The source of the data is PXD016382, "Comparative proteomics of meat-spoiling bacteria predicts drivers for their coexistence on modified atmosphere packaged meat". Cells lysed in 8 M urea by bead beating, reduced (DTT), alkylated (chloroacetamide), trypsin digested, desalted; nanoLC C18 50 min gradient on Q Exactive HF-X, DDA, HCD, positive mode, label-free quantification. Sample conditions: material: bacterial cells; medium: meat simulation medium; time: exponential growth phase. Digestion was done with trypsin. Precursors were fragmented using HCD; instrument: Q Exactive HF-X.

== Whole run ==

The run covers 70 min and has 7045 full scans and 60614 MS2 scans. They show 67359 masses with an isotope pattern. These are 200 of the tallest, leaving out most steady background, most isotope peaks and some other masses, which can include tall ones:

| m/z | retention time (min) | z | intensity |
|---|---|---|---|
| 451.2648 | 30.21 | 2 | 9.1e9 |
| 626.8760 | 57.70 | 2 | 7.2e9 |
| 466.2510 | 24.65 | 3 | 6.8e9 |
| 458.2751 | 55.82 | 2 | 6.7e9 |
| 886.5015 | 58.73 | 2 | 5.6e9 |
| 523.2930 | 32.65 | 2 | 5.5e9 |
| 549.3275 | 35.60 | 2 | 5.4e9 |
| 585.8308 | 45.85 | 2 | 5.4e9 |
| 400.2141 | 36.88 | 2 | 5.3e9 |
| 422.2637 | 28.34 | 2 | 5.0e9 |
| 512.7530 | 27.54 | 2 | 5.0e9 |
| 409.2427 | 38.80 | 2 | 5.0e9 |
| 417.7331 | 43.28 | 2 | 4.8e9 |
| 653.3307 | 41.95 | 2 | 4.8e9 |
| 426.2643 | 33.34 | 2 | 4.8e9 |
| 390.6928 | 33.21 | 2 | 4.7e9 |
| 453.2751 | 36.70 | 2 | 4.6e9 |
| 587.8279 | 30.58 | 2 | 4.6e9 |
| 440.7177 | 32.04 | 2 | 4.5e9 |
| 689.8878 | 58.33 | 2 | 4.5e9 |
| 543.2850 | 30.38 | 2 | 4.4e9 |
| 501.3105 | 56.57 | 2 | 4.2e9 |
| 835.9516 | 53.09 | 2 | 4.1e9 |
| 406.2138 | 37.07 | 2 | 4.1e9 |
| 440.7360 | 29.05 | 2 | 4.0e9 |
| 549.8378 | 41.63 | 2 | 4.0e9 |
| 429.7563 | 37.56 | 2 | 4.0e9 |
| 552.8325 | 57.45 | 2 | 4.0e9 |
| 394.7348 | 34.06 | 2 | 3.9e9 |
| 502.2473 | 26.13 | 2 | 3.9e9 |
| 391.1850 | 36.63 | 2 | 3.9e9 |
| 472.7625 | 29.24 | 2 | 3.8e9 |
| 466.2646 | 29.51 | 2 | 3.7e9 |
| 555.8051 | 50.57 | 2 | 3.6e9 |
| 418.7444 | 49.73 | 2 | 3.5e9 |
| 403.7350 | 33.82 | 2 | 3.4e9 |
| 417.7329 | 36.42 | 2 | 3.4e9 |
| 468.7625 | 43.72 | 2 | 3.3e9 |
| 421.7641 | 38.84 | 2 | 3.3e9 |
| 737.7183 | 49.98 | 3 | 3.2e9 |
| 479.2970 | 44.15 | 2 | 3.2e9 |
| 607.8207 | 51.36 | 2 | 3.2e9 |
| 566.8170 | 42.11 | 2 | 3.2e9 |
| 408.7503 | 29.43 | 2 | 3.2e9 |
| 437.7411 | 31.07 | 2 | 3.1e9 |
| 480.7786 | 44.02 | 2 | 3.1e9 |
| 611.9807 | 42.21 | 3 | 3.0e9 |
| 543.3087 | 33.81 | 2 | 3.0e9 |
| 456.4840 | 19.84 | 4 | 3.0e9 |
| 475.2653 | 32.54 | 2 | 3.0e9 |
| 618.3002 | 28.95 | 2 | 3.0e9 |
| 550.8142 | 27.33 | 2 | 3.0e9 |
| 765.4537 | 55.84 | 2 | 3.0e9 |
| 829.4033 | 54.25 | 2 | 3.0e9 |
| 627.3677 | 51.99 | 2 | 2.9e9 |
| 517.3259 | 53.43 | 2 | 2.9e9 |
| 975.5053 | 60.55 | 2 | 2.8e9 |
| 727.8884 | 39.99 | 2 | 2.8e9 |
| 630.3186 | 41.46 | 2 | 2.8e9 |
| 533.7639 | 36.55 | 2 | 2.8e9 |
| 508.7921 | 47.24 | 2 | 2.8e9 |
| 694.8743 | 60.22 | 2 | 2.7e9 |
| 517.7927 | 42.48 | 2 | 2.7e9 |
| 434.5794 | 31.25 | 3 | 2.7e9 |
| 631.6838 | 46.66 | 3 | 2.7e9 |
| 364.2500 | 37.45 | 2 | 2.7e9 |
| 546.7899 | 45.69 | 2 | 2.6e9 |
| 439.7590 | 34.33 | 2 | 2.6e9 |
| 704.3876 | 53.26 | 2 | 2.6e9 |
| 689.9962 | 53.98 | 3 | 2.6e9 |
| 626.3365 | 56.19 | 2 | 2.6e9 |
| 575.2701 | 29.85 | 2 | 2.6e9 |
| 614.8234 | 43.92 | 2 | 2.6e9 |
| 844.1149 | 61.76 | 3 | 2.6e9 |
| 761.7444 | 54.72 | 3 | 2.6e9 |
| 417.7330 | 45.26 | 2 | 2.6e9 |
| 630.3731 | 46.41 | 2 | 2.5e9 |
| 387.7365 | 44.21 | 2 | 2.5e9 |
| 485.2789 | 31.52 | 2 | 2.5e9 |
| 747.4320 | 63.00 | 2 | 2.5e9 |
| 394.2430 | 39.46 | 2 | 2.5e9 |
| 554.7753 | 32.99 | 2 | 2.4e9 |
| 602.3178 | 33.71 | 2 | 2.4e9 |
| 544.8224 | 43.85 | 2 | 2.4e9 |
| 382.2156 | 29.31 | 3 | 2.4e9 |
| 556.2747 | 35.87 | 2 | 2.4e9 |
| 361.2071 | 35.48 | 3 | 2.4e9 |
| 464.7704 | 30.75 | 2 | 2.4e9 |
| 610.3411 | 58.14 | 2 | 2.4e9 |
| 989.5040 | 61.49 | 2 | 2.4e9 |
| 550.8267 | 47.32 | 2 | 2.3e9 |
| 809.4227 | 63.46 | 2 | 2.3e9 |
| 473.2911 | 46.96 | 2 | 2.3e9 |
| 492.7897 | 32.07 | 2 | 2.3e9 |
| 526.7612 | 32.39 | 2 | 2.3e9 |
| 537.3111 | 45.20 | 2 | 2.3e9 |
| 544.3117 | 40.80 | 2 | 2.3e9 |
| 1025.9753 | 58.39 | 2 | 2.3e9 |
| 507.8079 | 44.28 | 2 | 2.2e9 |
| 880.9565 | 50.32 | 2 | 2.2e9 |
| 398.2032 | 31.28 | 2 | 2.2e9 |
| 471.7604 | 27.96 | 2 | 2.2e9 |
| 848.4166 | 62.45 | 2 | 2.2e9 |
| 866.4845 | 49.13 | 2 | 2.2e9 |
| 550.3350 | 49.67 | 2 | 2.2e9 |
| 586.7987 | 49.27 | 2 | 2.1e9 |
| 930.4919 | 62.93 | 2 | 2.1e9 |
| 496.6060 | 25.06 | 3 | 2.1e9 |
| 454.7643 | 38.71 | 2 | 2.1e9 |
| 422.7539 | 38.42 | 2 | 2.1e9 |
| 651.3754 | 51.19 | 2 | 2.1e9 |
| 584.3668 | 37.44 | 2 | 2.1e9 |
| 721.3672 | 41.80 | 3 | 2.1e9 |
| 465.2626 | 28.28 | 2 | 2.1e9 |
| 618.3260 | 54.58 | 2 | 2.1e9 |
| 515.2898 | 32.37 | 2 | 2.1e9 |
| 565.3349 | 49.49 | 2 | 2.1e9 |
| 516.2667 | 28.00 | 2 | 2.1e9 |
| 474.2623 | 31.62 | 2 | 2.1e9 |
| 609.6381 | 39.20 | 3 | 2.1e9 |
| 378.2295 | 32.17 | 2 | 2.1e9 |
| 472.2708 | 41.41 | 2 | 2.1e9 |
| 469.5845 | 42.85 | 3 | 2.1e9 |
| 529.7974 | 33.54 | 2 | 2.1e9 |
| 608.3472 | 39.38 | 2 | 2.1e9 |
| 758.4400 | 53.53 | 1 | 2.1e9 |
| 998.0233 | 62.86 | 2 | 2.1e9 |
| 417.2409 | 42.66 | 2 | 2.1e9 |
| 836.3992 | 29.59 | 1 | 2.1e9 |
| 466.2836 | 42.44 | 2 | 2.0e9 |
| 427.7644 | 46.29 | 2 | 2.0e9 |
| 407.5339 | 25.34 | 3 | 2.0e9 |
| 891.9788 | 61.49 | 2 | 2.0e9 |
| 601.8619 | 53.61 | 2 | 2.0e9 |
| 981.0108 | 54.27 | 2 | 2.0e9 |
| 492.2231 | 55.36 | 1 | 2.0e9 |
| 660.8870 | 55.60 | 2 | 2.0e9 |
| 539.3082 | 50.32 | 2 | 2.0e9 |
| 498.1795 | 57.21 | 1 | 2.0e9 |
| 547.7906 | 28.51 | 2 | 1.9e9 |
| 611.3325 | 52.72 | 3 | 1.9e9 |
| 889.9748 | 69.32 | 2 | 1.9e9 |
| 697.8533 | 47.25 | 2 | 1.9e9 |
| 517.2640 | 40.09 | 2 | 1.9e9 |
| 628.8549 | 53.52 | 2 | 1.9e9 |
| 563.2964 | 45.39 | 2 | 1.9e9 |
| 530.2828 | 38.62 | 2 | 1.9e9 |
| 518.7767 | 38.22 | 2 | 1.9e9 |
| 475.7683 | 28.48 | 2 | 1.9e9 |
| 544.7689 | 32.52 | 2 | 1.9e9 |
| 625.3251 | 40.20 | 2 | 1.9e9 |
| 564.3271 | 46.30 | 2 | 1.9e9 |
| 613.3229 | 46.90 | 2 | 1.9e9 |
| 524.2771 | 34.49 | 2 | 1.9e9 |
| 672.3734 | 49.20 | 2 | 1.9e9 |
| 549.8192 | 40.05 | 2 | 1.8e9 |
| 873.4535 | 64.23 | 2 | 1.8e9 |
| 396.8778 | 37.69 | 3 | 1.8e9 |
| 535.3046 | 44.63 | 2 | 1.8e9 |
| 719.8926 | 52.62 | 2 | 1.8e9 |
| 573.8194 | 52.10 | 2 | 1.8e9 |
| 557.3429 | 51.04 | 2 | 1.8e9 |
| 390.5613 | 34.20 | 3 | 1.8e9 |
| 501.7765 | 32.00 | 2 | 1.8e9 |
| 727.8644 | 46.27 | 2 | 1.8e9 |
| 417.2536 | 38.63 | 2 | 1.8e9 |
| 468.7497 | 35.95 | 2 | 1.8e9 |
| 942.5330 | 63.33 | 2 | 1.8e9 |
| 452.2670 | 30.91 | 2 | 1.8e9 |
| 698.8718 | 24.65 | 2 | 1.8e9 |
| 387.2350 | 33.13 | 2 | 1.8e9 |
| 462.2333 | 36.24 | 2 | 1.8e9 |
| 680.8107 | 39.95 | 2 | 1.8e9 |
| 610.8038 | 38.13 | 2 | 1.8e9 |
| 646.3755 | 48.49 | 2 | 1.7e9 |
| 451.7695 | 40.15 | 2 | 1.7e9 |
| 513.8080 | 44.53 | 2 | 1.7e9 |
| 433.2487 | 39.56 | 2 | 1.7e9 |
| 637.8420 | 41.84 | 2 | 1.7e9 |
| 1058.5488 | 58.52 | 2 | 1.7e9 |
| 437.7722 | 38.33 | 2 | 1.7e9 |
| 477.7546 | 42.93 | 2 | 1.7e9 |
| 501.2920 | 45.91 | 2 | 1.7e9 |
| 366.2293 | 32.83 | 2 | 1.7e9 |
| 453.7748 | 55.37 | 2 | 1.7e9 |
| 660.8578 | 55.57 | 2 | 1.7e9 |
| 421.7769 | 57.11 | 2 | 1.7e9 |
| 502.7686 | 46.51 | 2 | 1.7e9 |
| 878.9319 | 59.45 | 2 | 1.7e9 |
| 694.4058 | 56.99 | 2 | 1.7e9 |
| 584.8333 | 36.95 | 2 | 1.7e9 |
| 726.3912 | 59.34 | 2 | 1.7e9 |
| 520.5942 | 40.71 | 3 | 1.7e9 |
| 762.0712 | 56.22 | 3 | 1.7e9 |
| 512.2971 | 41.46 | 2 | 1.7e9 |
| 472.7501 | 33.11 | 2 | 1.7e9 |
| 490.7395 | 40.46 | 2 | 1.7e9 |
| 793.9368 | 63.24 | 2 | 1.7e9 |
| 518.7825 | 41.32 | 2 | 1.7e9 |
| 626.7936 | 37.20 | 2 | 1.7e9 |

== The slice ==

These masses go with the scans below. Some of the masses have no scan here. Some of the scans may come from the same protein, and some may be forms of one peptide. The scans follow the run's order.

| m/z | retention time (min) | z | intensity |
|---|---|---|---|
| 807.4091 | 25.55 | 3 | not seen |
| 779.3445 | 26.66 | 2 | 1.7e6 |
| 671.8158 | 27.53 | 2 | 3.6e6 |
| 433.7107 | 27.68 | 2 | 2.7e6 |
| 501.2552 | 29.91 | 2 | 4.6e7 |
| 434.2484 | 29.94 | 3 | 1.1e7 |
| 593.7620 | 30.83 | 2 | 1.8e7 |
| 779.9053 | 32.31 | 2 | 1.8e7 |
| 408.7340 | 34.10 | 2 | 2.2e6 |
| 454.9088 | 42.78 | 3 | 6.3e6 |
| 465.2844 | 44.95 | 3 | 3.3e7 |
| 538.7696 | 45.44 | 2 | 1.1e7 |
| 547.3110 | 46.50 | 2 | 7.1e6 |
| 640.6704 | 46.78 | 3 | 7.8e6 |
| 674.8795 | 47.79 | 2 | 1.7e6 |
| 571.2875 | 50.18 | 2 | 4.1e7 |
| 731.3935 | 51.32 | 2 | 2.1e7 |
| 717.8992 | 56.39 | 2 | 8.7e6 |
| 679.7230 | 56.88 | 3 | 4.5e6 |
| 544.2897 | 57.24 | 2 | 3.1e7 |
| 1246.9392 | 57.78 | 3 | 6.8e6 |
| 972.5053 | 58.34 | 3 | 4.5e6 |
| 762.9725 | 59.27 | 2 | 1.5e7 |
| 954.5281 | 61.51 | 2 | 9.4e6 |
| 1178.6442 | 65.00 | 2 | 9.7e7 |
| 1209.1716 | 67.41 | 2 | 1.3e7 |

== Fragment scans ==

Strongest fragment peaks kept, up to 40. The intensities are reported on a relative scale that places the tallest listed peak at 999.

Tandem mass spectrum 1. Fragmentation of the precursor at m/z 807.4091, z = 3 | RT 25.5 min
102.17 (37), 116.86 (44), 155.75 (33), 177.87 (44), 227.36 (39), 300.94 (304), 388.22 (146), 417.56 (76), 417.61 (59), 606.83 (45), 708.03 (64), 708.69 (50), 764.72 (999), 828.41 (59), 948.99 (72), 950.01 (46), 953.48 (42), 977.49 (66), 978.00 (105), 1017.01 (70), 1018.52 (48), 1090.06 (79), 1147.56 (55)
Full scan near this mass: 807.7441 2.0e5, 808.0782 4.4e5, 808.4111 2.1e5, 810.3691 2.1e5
Possible peptides: not identified

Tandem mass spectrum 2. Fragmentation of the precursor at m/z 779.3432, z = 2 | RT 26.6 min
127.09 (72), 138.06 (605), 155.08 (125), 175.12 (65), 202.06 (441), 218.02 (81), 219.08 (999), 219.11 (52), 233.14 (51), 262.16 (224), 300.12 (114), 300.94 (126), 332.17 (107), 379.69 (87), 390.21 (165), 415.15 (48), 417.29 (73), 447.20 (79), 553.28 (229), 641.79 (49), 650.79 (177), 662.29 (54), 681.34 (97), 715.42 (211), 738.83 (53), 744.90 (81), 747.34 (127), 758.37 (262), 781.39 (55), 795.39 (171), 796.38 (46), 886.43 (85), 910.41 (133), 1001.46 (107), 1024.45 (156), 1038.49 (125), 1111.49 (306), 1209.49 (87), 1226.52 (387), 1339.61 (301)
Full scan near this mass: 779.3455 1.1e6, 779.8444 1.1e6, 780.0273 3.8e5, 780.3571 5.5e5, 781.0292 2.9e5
Possible peptides: {"AM[Oxidation]IDSNDNQYQSR": 0.99}
Fragment matches: 175.12: y1; 262.16: y2; 390.21: y3; 553.28: y4; 681.34: y5; 795.39: y6; 910.41: y7; 1024.45: y8; 1111.49: y9; 1226.52: y10; 1339.61: y11; 219.08: b2; 332.17: b3; 447.20: b4; 1209.49: y10-NH3; 155.08: b2-CH4SO; 747.34: precursor-CH4SO^2

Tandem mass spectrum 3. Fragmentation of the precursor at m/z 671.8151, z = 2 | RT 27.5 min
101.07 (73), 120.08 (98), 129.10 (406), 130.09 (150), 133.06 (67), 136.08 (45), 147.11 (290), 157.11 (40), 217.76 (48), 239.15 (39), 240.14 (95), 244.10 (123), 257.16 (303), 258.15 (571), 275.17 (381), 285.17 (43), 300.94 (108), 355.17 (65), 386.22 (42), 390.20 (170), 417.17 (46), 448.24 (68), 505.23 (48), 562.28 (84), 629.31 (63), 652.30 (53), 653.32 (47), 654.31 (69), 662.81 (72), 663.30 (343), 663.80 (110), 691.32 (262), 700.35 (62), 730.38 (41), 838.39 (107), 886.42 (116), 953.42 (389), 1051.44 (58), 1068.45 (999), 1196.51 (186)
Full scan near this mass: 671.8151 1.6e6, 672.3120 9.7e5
Possible peptides: {"RQYNEFDDQK": 0.99}
Fragment matches: 147.11: y1; 275.17: y2; 390.20: y3; 505.23: y4; 652.30: y5; 285.17: b2; 448.24: b3; 562.28: b4; 691.32: b5; 838.39: b6; 953.42: b7; 1068.45: b8; 1196.51: b9; 129.10: y1-H2O; 130.09: y1-NH3; 257.16: y2-H2O; 258.15: y2-NH3; 662.81: precursor-H2O^2; 663.30: precursor-NH3^2; 244.10: int NE; 101.07: imm(Q); 120.08: imm(F); 136.08: imm(Y)

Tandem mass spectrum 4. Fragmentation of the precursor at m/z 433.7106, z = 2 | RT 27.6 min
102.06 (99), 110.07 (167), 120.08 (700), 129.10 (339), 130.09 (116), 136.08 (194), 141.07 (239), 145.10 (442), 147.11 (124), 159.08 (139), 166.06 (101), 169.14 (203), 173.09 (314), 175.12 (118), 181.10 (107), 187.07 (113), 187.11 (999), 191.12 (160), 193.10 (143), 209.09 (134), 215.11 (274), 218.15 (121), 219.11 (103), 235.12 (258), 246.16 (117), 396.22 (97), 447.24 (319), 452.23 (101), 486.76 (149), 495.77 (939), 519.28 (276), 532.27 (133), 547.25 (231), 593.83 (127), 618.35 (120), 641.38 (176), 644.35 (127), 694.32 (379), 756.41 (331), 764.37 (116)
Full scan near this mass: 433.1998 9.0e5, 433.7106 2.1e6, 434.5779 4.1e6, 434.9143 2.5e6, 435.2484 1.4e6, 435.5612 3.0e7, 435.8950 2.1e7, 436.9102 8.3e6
Possible peptides: {"TAFDGEAR": 0.45, "none of these": 0.55}
Fragment matches: 246.16: y2; 547.25: y5; 694.32: y6; 173.09: b2; 145.10: a2; 102.06: imm(E); 120.08: imm(F)

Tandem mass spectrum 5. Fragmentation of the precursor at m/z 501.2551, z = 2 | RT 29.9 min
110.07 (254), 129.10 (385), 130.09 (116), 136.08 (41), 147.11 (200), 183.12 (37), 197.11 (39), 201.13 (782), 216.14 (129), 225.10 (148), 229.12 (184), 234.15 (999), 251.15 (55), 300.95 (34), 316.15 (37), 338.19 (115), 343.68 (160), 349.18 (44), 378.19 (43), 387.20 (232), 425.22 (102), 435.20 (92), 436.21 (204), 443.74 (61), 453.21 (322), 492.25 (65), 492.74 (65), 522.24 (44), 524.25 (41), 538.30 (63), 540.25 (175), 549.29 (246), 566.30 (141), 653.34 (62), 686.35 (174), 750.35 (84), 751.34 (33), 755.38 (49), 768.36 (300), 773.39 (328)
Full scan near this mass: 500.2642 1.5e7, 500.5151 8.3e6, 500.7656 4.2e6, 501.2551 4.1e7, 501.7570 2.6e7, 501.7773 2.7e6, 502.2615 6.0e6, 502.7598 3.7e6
Possible peptides: {"DLSHLSDSK": 0.99}
Fragment matches: 147.11: y1; 234.15: y2; 349.18: y3; 436.21: y4; 549.29: y5; 686.35: y6; 343.68: y6^2; 773.39: y7; 387.20: y7^2; 443.74: y8^2; 229.12: b2; 316.15: b3; 453.21: b4; 566.30: b5; 653.34: b6; 768.36: b7; 129.10: y1-H2O; 130.09: y1-NH3; 216.14: y2-H2O; 755.38: y7-H2O; 378.19: y7-H2O^2; 435.20: b4-H2O; 750.35: b7-H2O; 201.13: a2; 425.22: a4; 538.30: a5; 492.25: precursor-H2O^2; 492.74: precursor-NH3^2; 197.11: int SH-CO; 225.10: int SH; 251.15: int HL; 338.19: int LSH; 110.07: imm(H)

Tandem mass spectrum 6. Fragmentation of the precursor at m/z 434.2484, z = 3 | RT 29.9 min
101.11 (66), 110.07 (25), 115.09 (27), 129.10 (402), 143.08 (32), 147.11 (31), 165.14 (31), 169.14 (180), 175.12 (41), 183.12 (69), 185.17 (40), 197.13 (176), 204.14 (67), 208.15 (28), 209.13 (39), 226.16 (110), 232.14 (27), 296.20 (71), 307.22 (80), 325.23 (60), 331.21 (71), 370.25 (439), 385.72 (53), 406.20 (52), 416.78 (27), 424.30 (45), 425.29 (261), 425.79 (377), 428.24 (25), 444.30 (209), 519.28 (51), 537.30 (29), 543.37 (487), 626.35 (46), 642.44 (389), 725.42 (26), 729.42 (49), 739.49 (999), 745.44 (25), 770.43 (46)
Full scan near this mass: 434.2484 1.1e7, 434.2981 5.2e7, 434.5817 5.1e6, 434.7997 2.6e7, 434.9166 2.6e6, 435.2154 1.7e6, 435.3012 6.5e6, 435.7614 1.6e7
Possible peptides: {"QVSEKPIISDGK": 0.90}
Fragment matches: 147.11: y1; 204.14: y2; 406.20: y4; 519.28: y5; 729.42: y7; 537.30: y10^2; 129.10: y1-H2O; 428.24: precursor-H2O^3; 101.11: imm(K)
Another precursor seems to contribute: KPVVIVGR [z=2] - 175.12: y1; 226.16: b2; 232.14: y2; 325.23: b3; 331.21: y3; 424.30: b4; 444.30: y4; 543.37: y5; 642.44: y6; 739.49: y7

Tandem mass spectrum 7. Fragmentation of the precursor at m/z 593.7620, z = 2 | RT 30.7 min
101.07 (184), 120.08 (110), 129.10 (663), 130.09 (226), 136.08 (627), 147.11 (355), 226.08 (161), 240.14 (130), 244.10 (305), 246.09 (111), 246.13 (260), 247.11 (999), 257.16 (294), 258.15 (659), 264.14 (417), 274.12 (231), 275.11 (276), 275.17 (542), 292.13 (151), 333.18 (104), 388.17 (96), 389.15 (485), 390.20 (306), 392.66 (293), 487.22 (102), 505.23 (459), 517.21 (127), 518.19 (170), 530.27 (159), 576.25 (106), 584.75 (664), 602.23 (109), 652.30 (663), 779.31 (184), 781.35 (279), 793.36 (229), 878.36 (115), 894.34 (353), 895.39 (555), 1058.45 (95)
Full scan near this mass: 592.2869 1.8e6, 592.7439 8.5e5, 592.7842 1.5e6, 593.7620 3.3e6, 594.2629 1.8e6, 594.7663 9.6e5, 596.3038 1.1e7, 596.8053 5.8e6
Compared with scan 3, the neutral mass is about 156.11 Da lighter. Shared peaks include that scan's y1, y2, y3, y4 and y5. Moved by the same mass: scan 3's b3 to 292.13 (b2 here).
Possible peptides: {"QYNEFDDQK": 0.99}
Fragment matches: 147.11: y1; 275.17: y2; 390.20: y3; 505.23: y4; 652.30: y5; 781.35: y6; 895.39: y7; 1058.45: y8; 292.13: b2; 129.10: y1-H2O; 130.09: y1-NH3; 257.16: y2-H2O; 258.15: y2-NH3; 487.22: y4-H2O; 878.36: y7-NH3; 274.12: b2-H2O; 275.11: b2-NH3; 388.17: b3-H2O; 389.15: b3-NH3; 517.21: b4-H2O; 518.19: b4-NH3; 779.31: b6-H2O; 894.34: b7-H2O; 101.07: a1; 264.14: a2; 584.75: precursor-H2O^2; 226.08: int NE-H2O; 244.10: int NE; 120.08: imm(F); 136.08: imm(Y)

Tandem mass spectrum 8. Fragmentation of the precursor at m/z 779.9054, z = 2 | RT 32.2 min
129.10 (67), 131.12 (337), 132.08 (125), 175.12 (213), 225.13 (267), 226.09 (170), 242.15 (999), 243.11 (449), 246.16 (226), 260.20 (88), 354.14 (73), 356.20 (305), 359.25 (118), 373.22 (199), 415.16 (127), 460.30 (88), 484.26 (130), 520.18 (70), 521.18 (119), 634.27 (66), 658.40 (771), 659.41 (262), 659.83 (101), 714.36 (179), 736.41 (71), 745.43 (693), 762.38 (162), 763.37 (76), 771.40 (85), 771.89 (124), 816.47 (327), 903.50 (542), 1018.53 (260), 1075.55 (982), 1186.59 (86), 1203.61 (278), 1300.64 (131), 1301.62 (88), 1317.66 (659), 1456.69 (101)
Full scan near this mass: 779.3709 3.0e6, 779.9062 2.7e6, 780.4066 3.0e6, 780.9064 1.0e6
Possible peptides: {"IQNQGDSASPTTLAR": 0.99}
Fragment matches: 175.12: y1; 246.16: y2; 359.25: y3; 460.30: y4; 658.40: y6; 745.43: y7; 816.47: y8; 903.50: y9; 1018.53: y10; 1075.55: y11; 1203.61: y12; 1317.66: y13; 242.15: b2; 356.20: b3; 484.26: b4; 1186.59: y12-NH3; 1300.64: y13-NH3; 714.36: y14-H2O^2; 225.13: b2-NH3; 243.11: int QN; 415.16: int NQGD

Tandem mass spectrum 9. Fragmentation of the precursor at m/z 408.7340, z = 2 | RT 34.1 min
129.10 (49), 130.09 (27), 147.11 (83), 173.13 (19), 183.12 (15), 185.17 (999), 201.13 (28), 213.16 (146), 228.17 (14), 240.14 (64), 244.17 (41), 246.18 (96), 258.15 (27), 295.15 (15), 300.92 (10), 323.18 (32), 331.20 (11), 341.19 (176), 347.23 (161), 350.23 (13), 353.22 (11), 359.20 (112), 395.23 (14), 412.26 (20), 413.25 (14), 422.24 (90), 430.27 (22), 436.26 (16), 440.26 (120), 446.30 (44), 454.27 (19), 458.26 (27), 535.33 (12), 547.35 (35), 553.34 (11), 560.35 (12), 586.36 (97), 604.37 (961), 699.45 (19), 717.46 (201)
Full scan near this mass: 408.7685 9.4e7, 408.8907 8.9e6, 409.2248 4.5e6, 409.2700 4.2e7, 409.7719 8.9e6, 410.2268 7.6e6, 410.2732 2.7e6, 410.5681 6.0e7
Possible peptides: no peptide assigned

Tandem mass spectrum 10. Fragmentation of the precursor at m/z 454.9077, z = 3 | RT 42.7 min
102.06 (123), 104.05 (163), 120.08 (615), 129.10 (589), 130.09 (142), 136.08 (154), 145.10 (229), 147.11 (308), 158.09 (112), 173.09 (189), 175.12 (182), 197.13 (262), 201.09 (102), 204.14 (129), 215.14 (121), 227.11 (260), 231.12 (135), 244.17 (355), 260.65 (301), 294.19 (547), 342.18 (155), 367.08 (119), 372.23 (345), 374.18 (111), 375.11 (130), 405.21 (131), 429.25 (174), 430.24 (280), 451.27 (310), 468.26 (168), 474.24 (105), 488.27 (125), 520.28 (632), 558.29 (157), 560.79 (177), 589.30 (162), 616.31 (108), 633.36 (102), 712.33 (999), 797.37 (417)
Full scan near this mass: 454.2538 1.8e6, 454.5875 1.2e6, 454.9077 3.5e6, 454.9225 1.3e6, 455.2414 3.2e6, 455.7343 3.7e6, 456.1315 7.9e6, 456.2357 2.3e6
Possible peptides: {"ELSREDLPEFK": 0.99}
Fragment matches: 147.11: y1; 294.19: y2; 520.28: y4; 260.65: y4^2; 560.79: y9^2; 129.10: y1-H2O; 130.09: y1-NH3; 405.21: y3-H2O; 468.26: b4-H2O; 712.33: b6-H2O; 102.06: a1; 215.14: a2; 227.11: int PE; 374.18: int PEF; 120.08: imm(F)

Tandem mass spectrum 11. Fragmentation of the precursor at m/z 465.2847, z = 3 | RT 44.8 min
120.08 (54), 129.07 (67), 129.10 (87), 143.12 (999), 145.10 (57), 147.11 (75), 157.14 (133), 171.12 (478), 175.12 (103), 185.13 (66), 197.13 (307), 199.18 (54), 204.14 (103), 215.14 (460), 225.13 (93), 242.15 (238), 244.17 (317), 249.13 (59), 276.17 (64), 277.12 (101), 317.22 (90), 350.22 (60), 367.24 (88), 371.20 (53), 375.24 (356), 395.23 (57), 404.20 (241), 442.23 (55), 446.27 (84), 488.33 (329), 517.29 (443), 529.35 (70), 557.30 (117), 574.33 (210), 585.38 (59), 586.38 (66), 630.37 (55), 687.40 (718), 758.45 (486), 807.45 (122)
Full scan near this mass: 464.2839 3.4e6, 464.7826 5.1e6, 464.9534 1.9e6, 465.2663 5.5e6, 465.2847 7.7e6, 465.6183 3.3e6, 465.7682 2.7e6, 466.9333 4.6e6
Possible peptides: {"VLHLTENVIVTR": 0.90}
Fragment matches: 175.12: y1; 276.17: y2; 375.24: y3; 488.33: y4; 350.22: b3; 807.45: b7
Another precursor seems to contribute: GLALQELGK [z=2] - 147.11: y1; 171.12: b2; 204.14: y2; 242.15: b3; 317.22: y3; 446.27: y4; 574.33: y5; 758.45: y7

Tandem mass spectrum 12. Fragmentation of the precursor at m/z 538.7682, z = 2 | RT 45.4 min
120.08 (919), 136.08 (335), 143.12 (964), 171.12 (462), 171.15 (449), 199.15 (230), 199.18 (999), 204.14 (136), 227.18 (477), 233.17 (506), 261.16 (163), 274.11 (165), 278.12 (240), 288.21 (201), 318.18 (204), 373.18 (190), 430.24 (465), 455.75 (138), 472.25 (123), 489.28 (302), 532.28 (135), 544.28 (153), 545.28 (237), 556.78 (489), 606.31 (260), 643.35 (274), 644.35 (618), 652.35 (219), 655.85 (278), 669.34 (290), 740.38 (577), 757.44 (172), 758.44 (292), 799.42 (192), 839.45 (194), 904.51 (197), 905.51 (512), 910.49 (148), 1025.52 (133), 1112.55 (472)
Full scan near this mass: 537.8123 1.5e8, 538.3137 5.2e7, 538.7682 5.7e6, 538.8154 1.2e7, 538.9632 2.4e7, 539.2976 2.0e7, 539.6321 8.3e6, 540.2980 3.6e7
Possible peptides: {"YNFYGISGR": 0.50, "none of these": 0.50}
Fragment matches: 489.28: y5; 652.35: y6; 799.42: y7; 278.12: b2; 472.25: y5-NH3; 120.08: imm(F); 136.08: imm(Y)

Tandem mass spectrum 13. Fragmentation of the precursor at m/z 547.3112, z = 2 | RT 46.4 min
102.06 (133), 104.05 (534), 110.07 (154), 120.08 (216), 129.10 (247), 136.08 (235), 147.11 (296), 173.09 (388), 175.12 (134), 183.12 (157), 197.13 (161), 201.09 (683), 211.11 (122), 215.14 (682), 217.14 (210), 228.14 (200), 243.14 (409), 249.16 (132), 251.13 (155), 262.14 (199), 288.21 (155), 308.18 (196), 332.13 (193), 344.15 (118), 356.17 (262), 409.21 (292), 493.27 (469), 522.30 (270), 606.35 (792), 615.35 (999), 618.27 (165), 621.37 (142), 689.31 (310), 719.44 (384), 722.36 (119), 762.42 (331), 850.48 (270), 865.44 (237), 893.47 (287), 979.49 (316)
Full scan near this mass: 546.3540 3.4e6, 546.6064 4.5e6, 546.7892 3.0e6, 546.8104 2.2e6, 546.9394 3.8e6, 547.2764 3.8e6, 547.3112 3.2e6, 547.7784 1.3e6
Possible peptides: {"ELMIISSATK as its M+1 isotope": 0.99}
Fragment matches: 147.11: y1; 493.27: y5; 606.35: y6; 719.44: y7; 850.48: y8; 243.14: b2; 129.10: y1-H2O; 356.17: b3-H2O; 102.06: a1; 215.14: a2; 104.05: imm(M)

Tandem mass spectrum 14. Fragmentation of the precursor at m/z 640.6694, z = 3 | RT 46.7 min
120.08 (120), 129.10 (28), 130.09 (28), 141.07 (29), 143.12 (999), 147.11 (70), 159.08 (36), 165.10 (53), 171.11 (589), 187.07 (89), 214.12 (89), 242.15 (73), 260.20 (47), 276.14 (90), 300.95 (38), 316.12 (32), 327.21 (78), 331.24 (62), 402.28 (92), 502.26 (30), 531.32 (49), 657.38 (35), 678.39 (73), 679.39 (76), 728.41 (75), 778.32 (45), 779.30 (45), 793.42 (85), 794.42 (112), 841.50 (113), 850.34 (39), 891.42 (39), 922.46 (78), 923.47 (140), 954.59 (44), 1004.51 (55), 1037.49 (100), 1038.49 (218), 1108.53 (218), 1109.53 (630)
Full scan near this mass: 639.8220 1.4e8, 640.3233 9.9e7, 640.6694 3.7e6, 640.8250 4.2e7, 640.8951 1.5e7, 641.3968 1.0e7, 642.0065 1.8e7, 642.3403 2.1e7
Possible peptides: {"TDNKGNLIETPNDTFLK": 0.60, "none of these": 0.40}
Fragment matches: 147.11: y1; 260.20: y2; 130.09: y1-NH3; 120.08: imm(F)

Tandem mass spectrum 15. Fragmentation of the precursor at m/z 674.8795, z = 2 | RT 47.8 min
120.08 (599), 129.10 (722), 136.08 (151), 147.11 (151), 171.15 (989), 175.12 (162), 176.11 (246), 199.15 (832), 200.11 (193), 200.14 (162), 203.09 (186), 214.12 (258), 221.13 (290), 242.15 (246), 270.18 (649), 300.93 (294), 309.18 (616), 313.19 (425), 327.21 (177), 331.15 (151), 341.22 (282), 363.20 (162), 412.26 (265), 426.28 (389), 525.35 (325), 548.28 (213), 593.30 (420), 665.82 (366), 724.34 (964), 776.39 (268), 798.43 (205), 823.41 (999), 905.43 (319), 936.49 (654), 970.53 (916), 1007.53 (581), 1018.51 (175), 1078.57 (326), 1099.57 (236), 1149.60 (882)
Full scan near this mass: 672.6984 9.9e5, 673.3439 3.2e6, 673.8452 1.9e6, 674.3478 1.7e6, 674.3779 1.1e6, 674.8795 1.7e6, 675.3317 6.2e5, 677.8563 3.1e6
Possible peptides: {"VVAAALVMTESTR as its M+1 isotope": 0.99}
Fragment matches: 175.12: y1; 363.20: y3; 593.30: y5; 724.34: y6; 823.41: y7; 936.49: y8; 1007.53: y9; 1078.57: y10; 1149.60: y11; 199.15: b2; 270.18: b3; 341.22: b4; 412.26: b5; 525.35: b6; 171.15: a2; 214.12: int AAA; 242.15: int VAA; 313.19: int VAAA; 327.21: int AAAL

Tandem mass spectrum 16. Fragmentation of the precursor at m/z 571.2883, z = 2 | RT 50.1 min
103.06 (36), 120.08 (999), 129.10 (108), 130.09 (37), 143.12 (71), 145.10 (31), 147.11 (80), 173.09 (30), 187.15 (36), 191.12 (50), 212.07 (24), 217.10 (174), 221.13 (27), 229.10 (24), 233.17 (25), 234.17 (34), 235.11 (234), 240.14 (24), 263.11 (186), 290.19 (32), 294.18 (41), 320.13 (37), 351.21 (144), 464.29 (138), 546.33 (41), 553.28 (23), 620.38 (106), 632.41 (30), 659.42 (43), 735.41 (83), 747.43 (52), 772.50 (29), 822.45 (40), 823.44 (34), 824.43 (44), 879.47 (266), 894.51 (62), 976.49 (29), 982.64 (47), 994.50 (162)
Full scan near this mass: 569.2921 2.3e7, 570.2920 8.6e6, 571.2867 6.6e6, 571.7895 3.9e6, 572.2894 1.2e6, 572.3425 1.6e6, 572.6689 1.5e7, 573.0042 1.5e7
Possible peptides: {"FDGSDGVLGFK": 0.99}
Fragment matches: 147.11: y1; 294.18: y2; 351.21: y3; 464.29: y4; 620.38: y6; 735.41: y7; 822.45: y8; 879.47: y9; 994.50: y10; 263.11: b2; 320.13: b3; 129.10: y1-H2O; 130.09: y1-NH3; 546.33: y5-NH3; 976.49: y10-H2O; 235.11: a2; 120.08: imm(F)

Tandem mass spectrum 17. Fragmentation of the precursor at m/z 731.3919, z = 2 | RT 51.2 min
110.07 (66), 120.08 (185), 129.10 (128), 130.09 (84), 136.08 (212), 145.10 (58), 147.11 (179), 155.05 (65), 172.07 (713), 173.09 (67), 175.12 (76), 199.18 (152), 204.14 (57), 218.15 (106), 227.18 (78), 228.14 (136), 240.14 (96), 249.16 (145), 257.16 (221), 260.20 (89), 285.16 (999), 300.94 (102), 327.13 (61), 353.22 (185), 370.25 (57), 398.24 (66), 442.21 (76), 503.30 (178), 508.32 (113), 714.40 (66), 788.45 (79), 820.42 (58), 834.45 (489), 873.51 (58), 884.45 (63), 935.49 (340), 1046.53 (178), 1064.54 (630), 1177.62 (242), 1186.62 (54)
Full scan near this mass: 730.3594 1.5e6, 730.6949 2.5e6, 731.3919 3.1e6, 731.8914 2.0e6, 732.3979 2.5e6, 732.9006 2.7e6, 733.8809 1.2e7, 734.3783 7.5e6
Possible peptides: {"GNLIETPNDTFLK": 0.99}
Fragment matches: 147.11: y1; 260.20: y2; 508.32: y4; 834.45: y7; 935.49: y8; 1064.54: y9; 1177.62: y10; 172.07: b2; 285.16: b3; 398.24: b4; 129.10: y1-H2O; 130.09: y1-NH3; 1046.53: y9-H2O; 155.05: b2-NH3; 257.16: a3; 370.25: a4; 199.18: int LI-CO; 227.18: int LI; 228.14: int NL; 327.13: int PND; 120.08: imm(F)

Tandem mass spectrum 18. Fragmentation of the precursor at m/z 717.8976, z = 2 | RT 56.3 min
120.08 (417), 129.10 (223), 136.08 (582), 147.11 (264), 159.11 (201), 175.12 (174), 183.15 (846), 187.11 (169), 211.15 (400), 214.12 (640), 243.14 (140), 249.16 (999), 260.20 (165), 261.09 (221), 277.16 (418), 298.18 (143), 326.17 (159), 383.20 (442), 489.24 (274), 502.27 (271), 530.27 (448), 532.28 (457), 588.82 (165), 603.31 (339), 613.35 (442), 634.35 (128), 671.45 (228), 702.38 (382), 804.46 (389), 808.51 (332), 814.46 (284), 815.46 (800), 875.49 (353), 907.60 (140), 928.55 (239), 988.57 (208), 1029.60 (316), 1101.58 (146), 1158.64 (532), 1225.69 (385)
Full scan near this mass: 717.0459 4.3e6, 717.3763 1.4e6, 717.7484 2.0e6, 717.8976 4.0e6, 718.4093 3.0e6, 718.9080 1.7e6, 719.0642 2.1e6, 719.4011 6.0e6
Possible peptides: {"YIETILVNWQR": 0.99}
Fragment matches: 175.12: y1; 603.31: y4; 702.38: y5; 815.46: y6; 928.55: y7; 1029.60: y8; 1158.64: y9; 277.16: b2; 489.24: b4-H2O; 249.16: a2; 136.08: imm(Y)

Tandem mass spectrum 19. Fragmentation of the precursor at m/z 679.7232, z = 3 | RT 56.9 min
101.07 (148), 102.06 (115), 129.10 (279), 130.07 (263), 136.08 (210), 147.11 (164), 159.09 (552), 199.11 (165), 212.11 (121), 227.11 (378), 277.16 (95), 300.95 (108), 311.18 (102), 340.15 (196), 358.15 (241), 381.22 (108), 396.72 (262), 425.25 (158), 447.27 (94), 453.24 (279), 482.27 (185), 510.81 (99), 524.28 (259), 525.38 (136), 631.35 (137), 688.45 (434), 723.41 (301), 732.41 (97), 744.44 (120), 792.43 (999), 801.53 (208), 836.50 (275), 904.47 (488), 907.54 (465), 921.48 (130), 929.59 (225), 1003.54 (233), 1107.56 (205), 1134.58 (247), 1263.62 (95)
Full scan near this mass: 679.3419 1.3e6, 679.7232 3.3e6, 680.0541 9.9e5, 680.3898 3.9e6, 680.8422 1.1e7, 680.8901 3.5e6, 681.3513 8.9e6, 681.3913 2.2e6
Possible peptides: {"KLGILYIQWEPNVTYAK as its M+1 isotope": 0.50, "KIGILYIQWEPNVTYAK as its M+1 isotope": 0.50}
Fragment matches, assuming the first: 147.11: y1; 381.22: y3; 482.27: y4; 792.43: y7; 396.72: y7^2; 921.48: y8; 1107.56: y9; 525.38: b5; 688.45: b6; 801.53: b7; 929.59: b8; 129.10: y1-H2O; 199.11: int EP-CO; 212.11: int PN; 227.11: int EP; 277.16: int LY; 311.18: int PNV; 447.27: int GILY; 101.07: imm(Q); 102.06: imm(E); 136.08: imm(Y); 159.09: imm(W)

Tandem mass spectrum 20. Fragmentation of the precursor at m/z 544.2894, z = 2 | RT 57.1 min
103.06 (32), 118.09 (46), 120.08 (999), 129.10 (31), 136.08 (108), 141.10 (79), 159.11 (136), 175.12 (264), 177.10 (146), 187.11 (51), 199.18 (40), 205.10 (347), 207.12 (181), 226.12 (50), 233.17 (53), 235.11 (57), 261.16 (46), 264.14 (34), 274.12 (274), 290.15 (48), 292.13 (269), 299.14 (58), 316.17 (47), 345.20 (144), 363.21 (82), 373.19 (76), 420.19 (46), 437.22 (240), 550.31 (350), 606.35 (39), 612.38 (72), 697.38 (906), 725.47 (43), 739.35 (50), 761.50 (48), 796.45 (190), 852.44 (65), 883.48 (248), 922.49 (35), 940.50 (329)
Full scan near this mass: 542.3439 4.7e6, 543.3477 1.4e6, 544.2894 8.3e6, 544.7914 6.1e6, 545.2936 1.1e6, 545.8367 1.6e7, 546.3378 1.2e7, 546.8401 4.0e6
Possible peptides: {"FGSVFLFDR": 0.99}
Fragment matches: 175.12: y1; 290.15: y2; 437.22: y3; 550.31: y4; 697.38: y5; 796.45: y6; 883.48: y7; 940.50: y8; 205.10: b2; 292.13: b3; 420.19: y3-NH3; 922.49: y8-H2O; 274.12: b3-H2O; 373.19: b4-H2O; 177.10: a2; 264.14: a3; 159.11: int SV-CO; 187.11: int SV; 233.17: int FL-CO; 261.16: int FL; 120.08: imm(F)

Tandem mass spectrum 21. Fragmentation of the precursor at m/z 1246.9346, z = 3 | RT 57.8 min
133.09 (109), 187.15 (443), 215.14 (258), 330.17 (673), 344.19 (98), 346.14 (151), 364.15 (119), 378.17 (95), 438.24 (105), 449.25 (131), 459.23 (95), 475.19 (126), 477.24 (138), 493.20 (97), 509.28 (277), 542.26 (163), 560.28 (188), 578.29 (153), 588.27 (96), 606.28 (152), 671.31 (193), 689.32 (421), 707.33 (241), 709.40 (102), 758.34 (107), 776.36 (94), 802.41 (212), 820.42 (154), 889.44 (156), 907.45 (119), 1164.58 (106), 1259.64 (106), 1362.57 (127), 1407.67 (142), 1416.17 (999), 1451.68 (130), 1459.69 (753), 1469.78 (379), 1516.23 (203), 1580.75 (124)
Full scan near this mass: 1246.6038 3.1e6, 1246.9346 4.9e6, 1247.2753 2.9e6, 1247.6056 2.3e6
Possible peptides: {"TLDFTELSPNEYTEFESQHPLGTYTQSIAQYK as its M+1 isotope": 0.90}
Fragment matches: 438.24: y3; 509.28: y4; 709.40: y6; 1259.64: y11; 1469.78: y13; 1164.58: y20^2; 1416.17: y24^2; 1459.69: y25^2; 1516.23: y26^2; 1580.75: y27^2; 215.14: b2; 330.17: b3; 477.24: b4; 578.29: b5; 707.33: b6; 820.42: b7; 907.45: b8; 1407.67: y24-NH3^2; 459.23: b4-H2O; 560.28: b5-H2O; 689.32: b6-H2O; 802.41: b7-H2O; 889.44: b8-H2O; 187.15: a2; 449.25: a4; 344.19: int TEL; 346.14: int DFT-H2O; 364.15: int DFT; 378.17: int FTE; 493.20: int DFTE

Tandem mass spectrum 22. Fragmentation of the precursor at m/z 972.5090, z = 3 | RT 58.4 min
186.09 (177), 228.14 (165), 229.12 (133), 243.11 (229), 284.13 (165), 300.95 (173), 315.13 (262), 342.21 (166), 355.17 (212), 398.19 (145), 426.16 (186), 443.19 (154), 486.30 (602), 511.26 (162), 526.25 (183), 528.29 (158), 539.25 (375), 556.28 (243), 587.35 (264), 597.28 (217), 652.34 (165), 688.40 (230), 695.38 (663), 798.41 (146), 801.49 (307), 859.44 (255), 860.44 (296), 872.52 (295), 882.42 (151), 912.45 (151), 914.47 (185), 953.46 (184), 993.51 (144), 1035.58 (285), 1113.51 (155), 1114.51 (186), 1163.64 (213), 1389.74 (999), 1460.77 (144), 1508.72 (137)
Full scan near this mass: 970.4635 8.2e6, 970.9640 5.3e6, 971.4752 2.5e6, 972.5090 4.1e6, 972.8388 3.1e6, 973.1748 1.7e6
Possible peptides: none found

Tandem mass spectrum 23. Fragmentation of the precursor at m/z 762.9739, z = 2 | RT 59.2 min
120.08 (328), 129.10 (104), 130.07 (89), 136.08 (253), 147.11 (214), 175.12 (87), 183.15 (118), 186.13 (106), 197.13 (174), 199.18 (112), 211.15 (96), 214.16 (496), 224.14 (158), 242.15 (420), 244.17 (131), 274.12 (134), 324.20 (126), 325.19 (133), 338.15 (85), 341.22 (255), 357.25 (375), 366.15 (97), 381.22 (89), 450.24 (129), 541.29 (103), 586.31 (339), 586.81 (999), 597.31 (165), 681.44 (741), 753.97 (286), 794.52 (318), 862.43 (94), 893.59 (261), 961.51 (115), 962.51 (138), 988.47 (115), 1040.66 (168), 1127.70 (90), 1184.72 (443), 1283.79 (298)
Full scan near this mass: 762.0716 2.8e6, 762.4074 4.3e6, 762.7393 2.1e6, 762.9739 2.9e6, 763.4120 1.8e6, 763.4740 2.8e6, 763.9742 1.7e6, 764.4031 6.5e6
Possible peptides: {"QLVGSFVLPVQPIK": 0.99}
Fragment matches: 147.11: y1; 357.25: y3; 681.44: y6; 794.52: y7; 893.59: y8; 1040.66: y9; 1127.70: y10; 1184.72: y11; 1283.79: y12; 242.15: b2; 341.22: b3; 129.10: y1-H2O; 224.14: b2-H2O; 324.20: b3-NH3; 381.22: b4-NH3; 214.16: a2; 753.97: precursor-H2O^2; 183.15: int LP-CO; 197.13: int PV; 211.15: int LP; 325.19: int PVQ; 120.08: imm(F)

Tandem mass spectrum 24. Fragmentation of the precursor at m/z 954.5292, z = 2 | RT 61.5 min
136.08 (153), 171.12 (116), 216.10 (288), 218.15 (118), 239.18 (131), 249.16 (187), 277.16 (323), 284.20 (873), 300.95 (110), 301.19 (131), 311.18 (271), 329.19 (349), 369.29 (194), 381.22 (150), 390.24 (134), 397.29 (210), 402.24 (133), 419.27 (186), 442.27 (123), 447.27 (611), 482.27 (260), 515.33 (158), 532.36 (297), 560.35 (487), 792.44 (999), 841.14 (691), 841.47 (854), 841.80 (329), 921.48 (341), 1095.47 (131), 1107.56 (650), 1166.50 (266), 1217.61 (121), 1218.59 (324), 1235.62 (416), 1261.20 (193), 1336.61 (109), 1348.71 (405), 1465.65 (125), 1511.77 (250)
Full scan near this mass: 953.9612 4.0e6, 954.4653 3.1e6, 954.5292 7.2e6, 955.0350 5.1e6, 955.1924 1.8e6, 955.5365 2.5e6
Possible peptides: {"LGILYIQWEPNVTYAK": 0.50, "IGILYIQWEPNVTYAK": 0.50}
Fragment matches, assuming the first: 218.15: y2; 381.22: y3; 482.27: y4; 792.44: y7; 921.48: y8; 1107.56: y9; 1235.62: y10; 1348.71: y11; 1511.77: y12; 171.12: b2; 284.20: b3; 397.29: b4; 560.35: b5; 1217.61: y10-H2O; 1218.59: y10-NH3; 369.29: a4; 532.36: a5; 249.16: int LY-CO; 277.16: int LY; 311.18: int PNV; 390.24: int ILY; 447.27: int GILY; 136.08: imm(Y)
Another precursor seems to contribute: NTLIEAVADVDDDLM[Oxidation]EK [z=2] - 216.10: b2; 329.19: b3; 442.27: b4; 1095.47: y9; 1166.50: y10; 1336.61: y12; 1465.65: y13

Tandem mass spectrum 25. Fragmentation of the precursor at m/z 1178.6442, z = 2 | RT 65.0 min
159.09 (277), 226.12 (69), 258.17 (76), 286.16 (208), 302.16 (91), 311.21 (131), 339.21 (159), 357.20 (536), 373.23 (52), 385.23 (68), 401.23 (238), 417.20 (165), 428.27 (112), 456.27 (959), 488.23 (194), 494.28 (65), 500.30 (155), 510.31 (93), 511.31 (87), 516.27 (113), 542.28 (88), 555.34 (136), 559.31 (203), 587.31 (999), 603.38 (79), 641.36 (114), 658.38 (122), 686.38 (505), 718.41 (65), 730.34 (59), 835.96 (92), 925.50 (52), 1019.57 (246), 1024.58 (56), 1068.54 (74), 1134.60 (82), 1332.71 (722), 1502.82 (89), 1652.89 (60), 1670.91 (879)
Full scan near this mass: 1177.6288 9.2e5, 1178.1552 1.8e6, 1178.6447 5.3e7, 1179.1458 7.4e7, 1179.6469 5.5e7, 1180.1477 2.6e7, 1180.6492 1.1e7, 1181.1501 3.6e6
Possible peptides: none found

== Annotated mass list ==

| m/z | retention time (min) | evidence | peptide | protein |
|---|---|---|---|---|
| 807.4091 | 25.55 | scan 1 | unlabelled | - |
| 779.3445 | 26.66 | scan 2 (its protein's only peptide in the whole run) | AM[Oxidation]IDSNDNQYQSR | YkuJ family protein (A0A9Q3SZ12) (rests on one peptide) |
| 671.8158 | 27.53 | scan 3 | RQYNEFDDQK | Aminoacyltransferase FemA (A0A9Q3SXP4) |
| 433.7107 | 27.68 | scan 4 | TAFDGEAR (only a guess) | Aminoacyltransferase FemA (A0A9Q3SXP4), if the peptide is right |
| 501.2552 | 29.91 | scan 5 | DLSHLSDSK | Aminoacyltransferase FemA (A0A9Q3SXP4) |
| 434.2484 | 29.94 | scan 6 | QVSEKPIISDGK | Chromosome replication initiation protein dnaD (A0A9Q3SZS4) |
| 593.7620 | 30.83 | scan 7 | QYNEFDDQK | Aminoacyltransferase FemA (A0A9Q3SXP4) |
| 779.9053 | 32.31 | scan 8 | IQNQGDSASPTTLAR | Chromosome replication initiation protein dnaD (A0A9Q3SZS4) |
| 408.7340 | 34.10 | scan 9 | unlabelled | - |
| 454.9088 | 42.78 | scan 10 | ELSREDLPEFK | Aminoacyltransferase FemA (A0A9Q3SXP4) |
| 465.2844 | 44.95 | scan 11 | VLHLTENVIVTR | Chromosome replication initiation protein dnaD (A0A9Q3SZS4) |
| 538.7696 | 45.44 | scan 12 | YNFYGISGR (only a guess) | Aminoacyltransferase FemA (A0A9Q3SXP4), if the peptide is right |
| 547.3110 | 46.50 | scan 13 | ELMIISSATK as its M+1 isotope | Chromosome replication initiation protein dnaD (A0A9Q3SZS4) |
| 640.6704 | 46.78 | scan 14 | TDNKGNLIETPNDTFLK (uncertain) | Aminoacyltransferase FemA (A0A9Q3SXP4), if the peptide is right |
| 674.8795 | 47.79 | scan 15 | VVAAALVMTESTR as its M+1 isotope | Aminoacyltransferase FemA (A0A9Q3SXP4) |
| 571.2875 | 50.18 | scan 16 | FDGSDGVLGFK | Aminoacyltransferase FemA (A0A9Q3SXP4) |
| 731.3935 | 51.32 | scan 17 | GNLIETPNDTFLK | Aminoacyltransferase FemA (A0A9Q3SXP4) |
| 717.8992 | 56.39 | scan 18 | YIETILVNWQR | Chromosome replication initiation protein dnaD (A0A9Q3SZS4) |
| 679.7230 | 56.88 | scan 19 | KLGILYIQWEPNVTYAK as its M+1 isotope (I or L uncertain) | Aminoacyltransferase FemA (A0A9Q3SXP4) |
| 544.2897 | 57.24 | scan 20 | FGSVFLFDR | Aminoacyltransferase FemA (A0A9Q3SXP4) |
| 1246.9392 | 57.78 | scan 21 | TLDFTELSPNEYTEFESQHPLGTYTQSIAQYK as its M+1 isotope | Aminoacyltransferase FemA (A0A9Q3SXP4) |
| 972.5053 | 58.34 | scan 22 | unlabelled | - |
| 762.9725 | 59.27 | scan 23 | QLVGSFVLPVQPIK | Aminoacyltransferase FemA (A0A9Q3SXP4) |
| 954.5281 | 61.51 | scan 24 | LGILYIQWEPNVTYAK (I or L uncertain) | Aminoacyltransferase FemA (A0A9Q3SXP4) |
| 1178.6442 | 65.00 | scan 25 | unlabelled | - |
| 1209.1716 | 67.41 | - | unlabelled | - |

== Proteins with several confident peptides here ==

- Scans 3, 5, 7, 10, 15, 16, 17, 19, 20, 21, 23 and 24: 12 peptides of Aminoacyltransferase FemA (C122C_0760, A0A9Q3SXP4). These scans cover residues 2-33, 53-74, 99-115, 120-132, 161-169, 195-205, 281-290, 371-381 and 390-403 of its 417 residues. Scans 4, 12 and 14 may belong here too.
- Scans 6, 8, 11, 13 and 18: 5 peptides of Chromosome replication initiation protein dnaD (C122C_0544, A0A9Q3SZS4). These scans cover residues 45-71, 79-88, 107-118 and 175-185 of its 212 residues.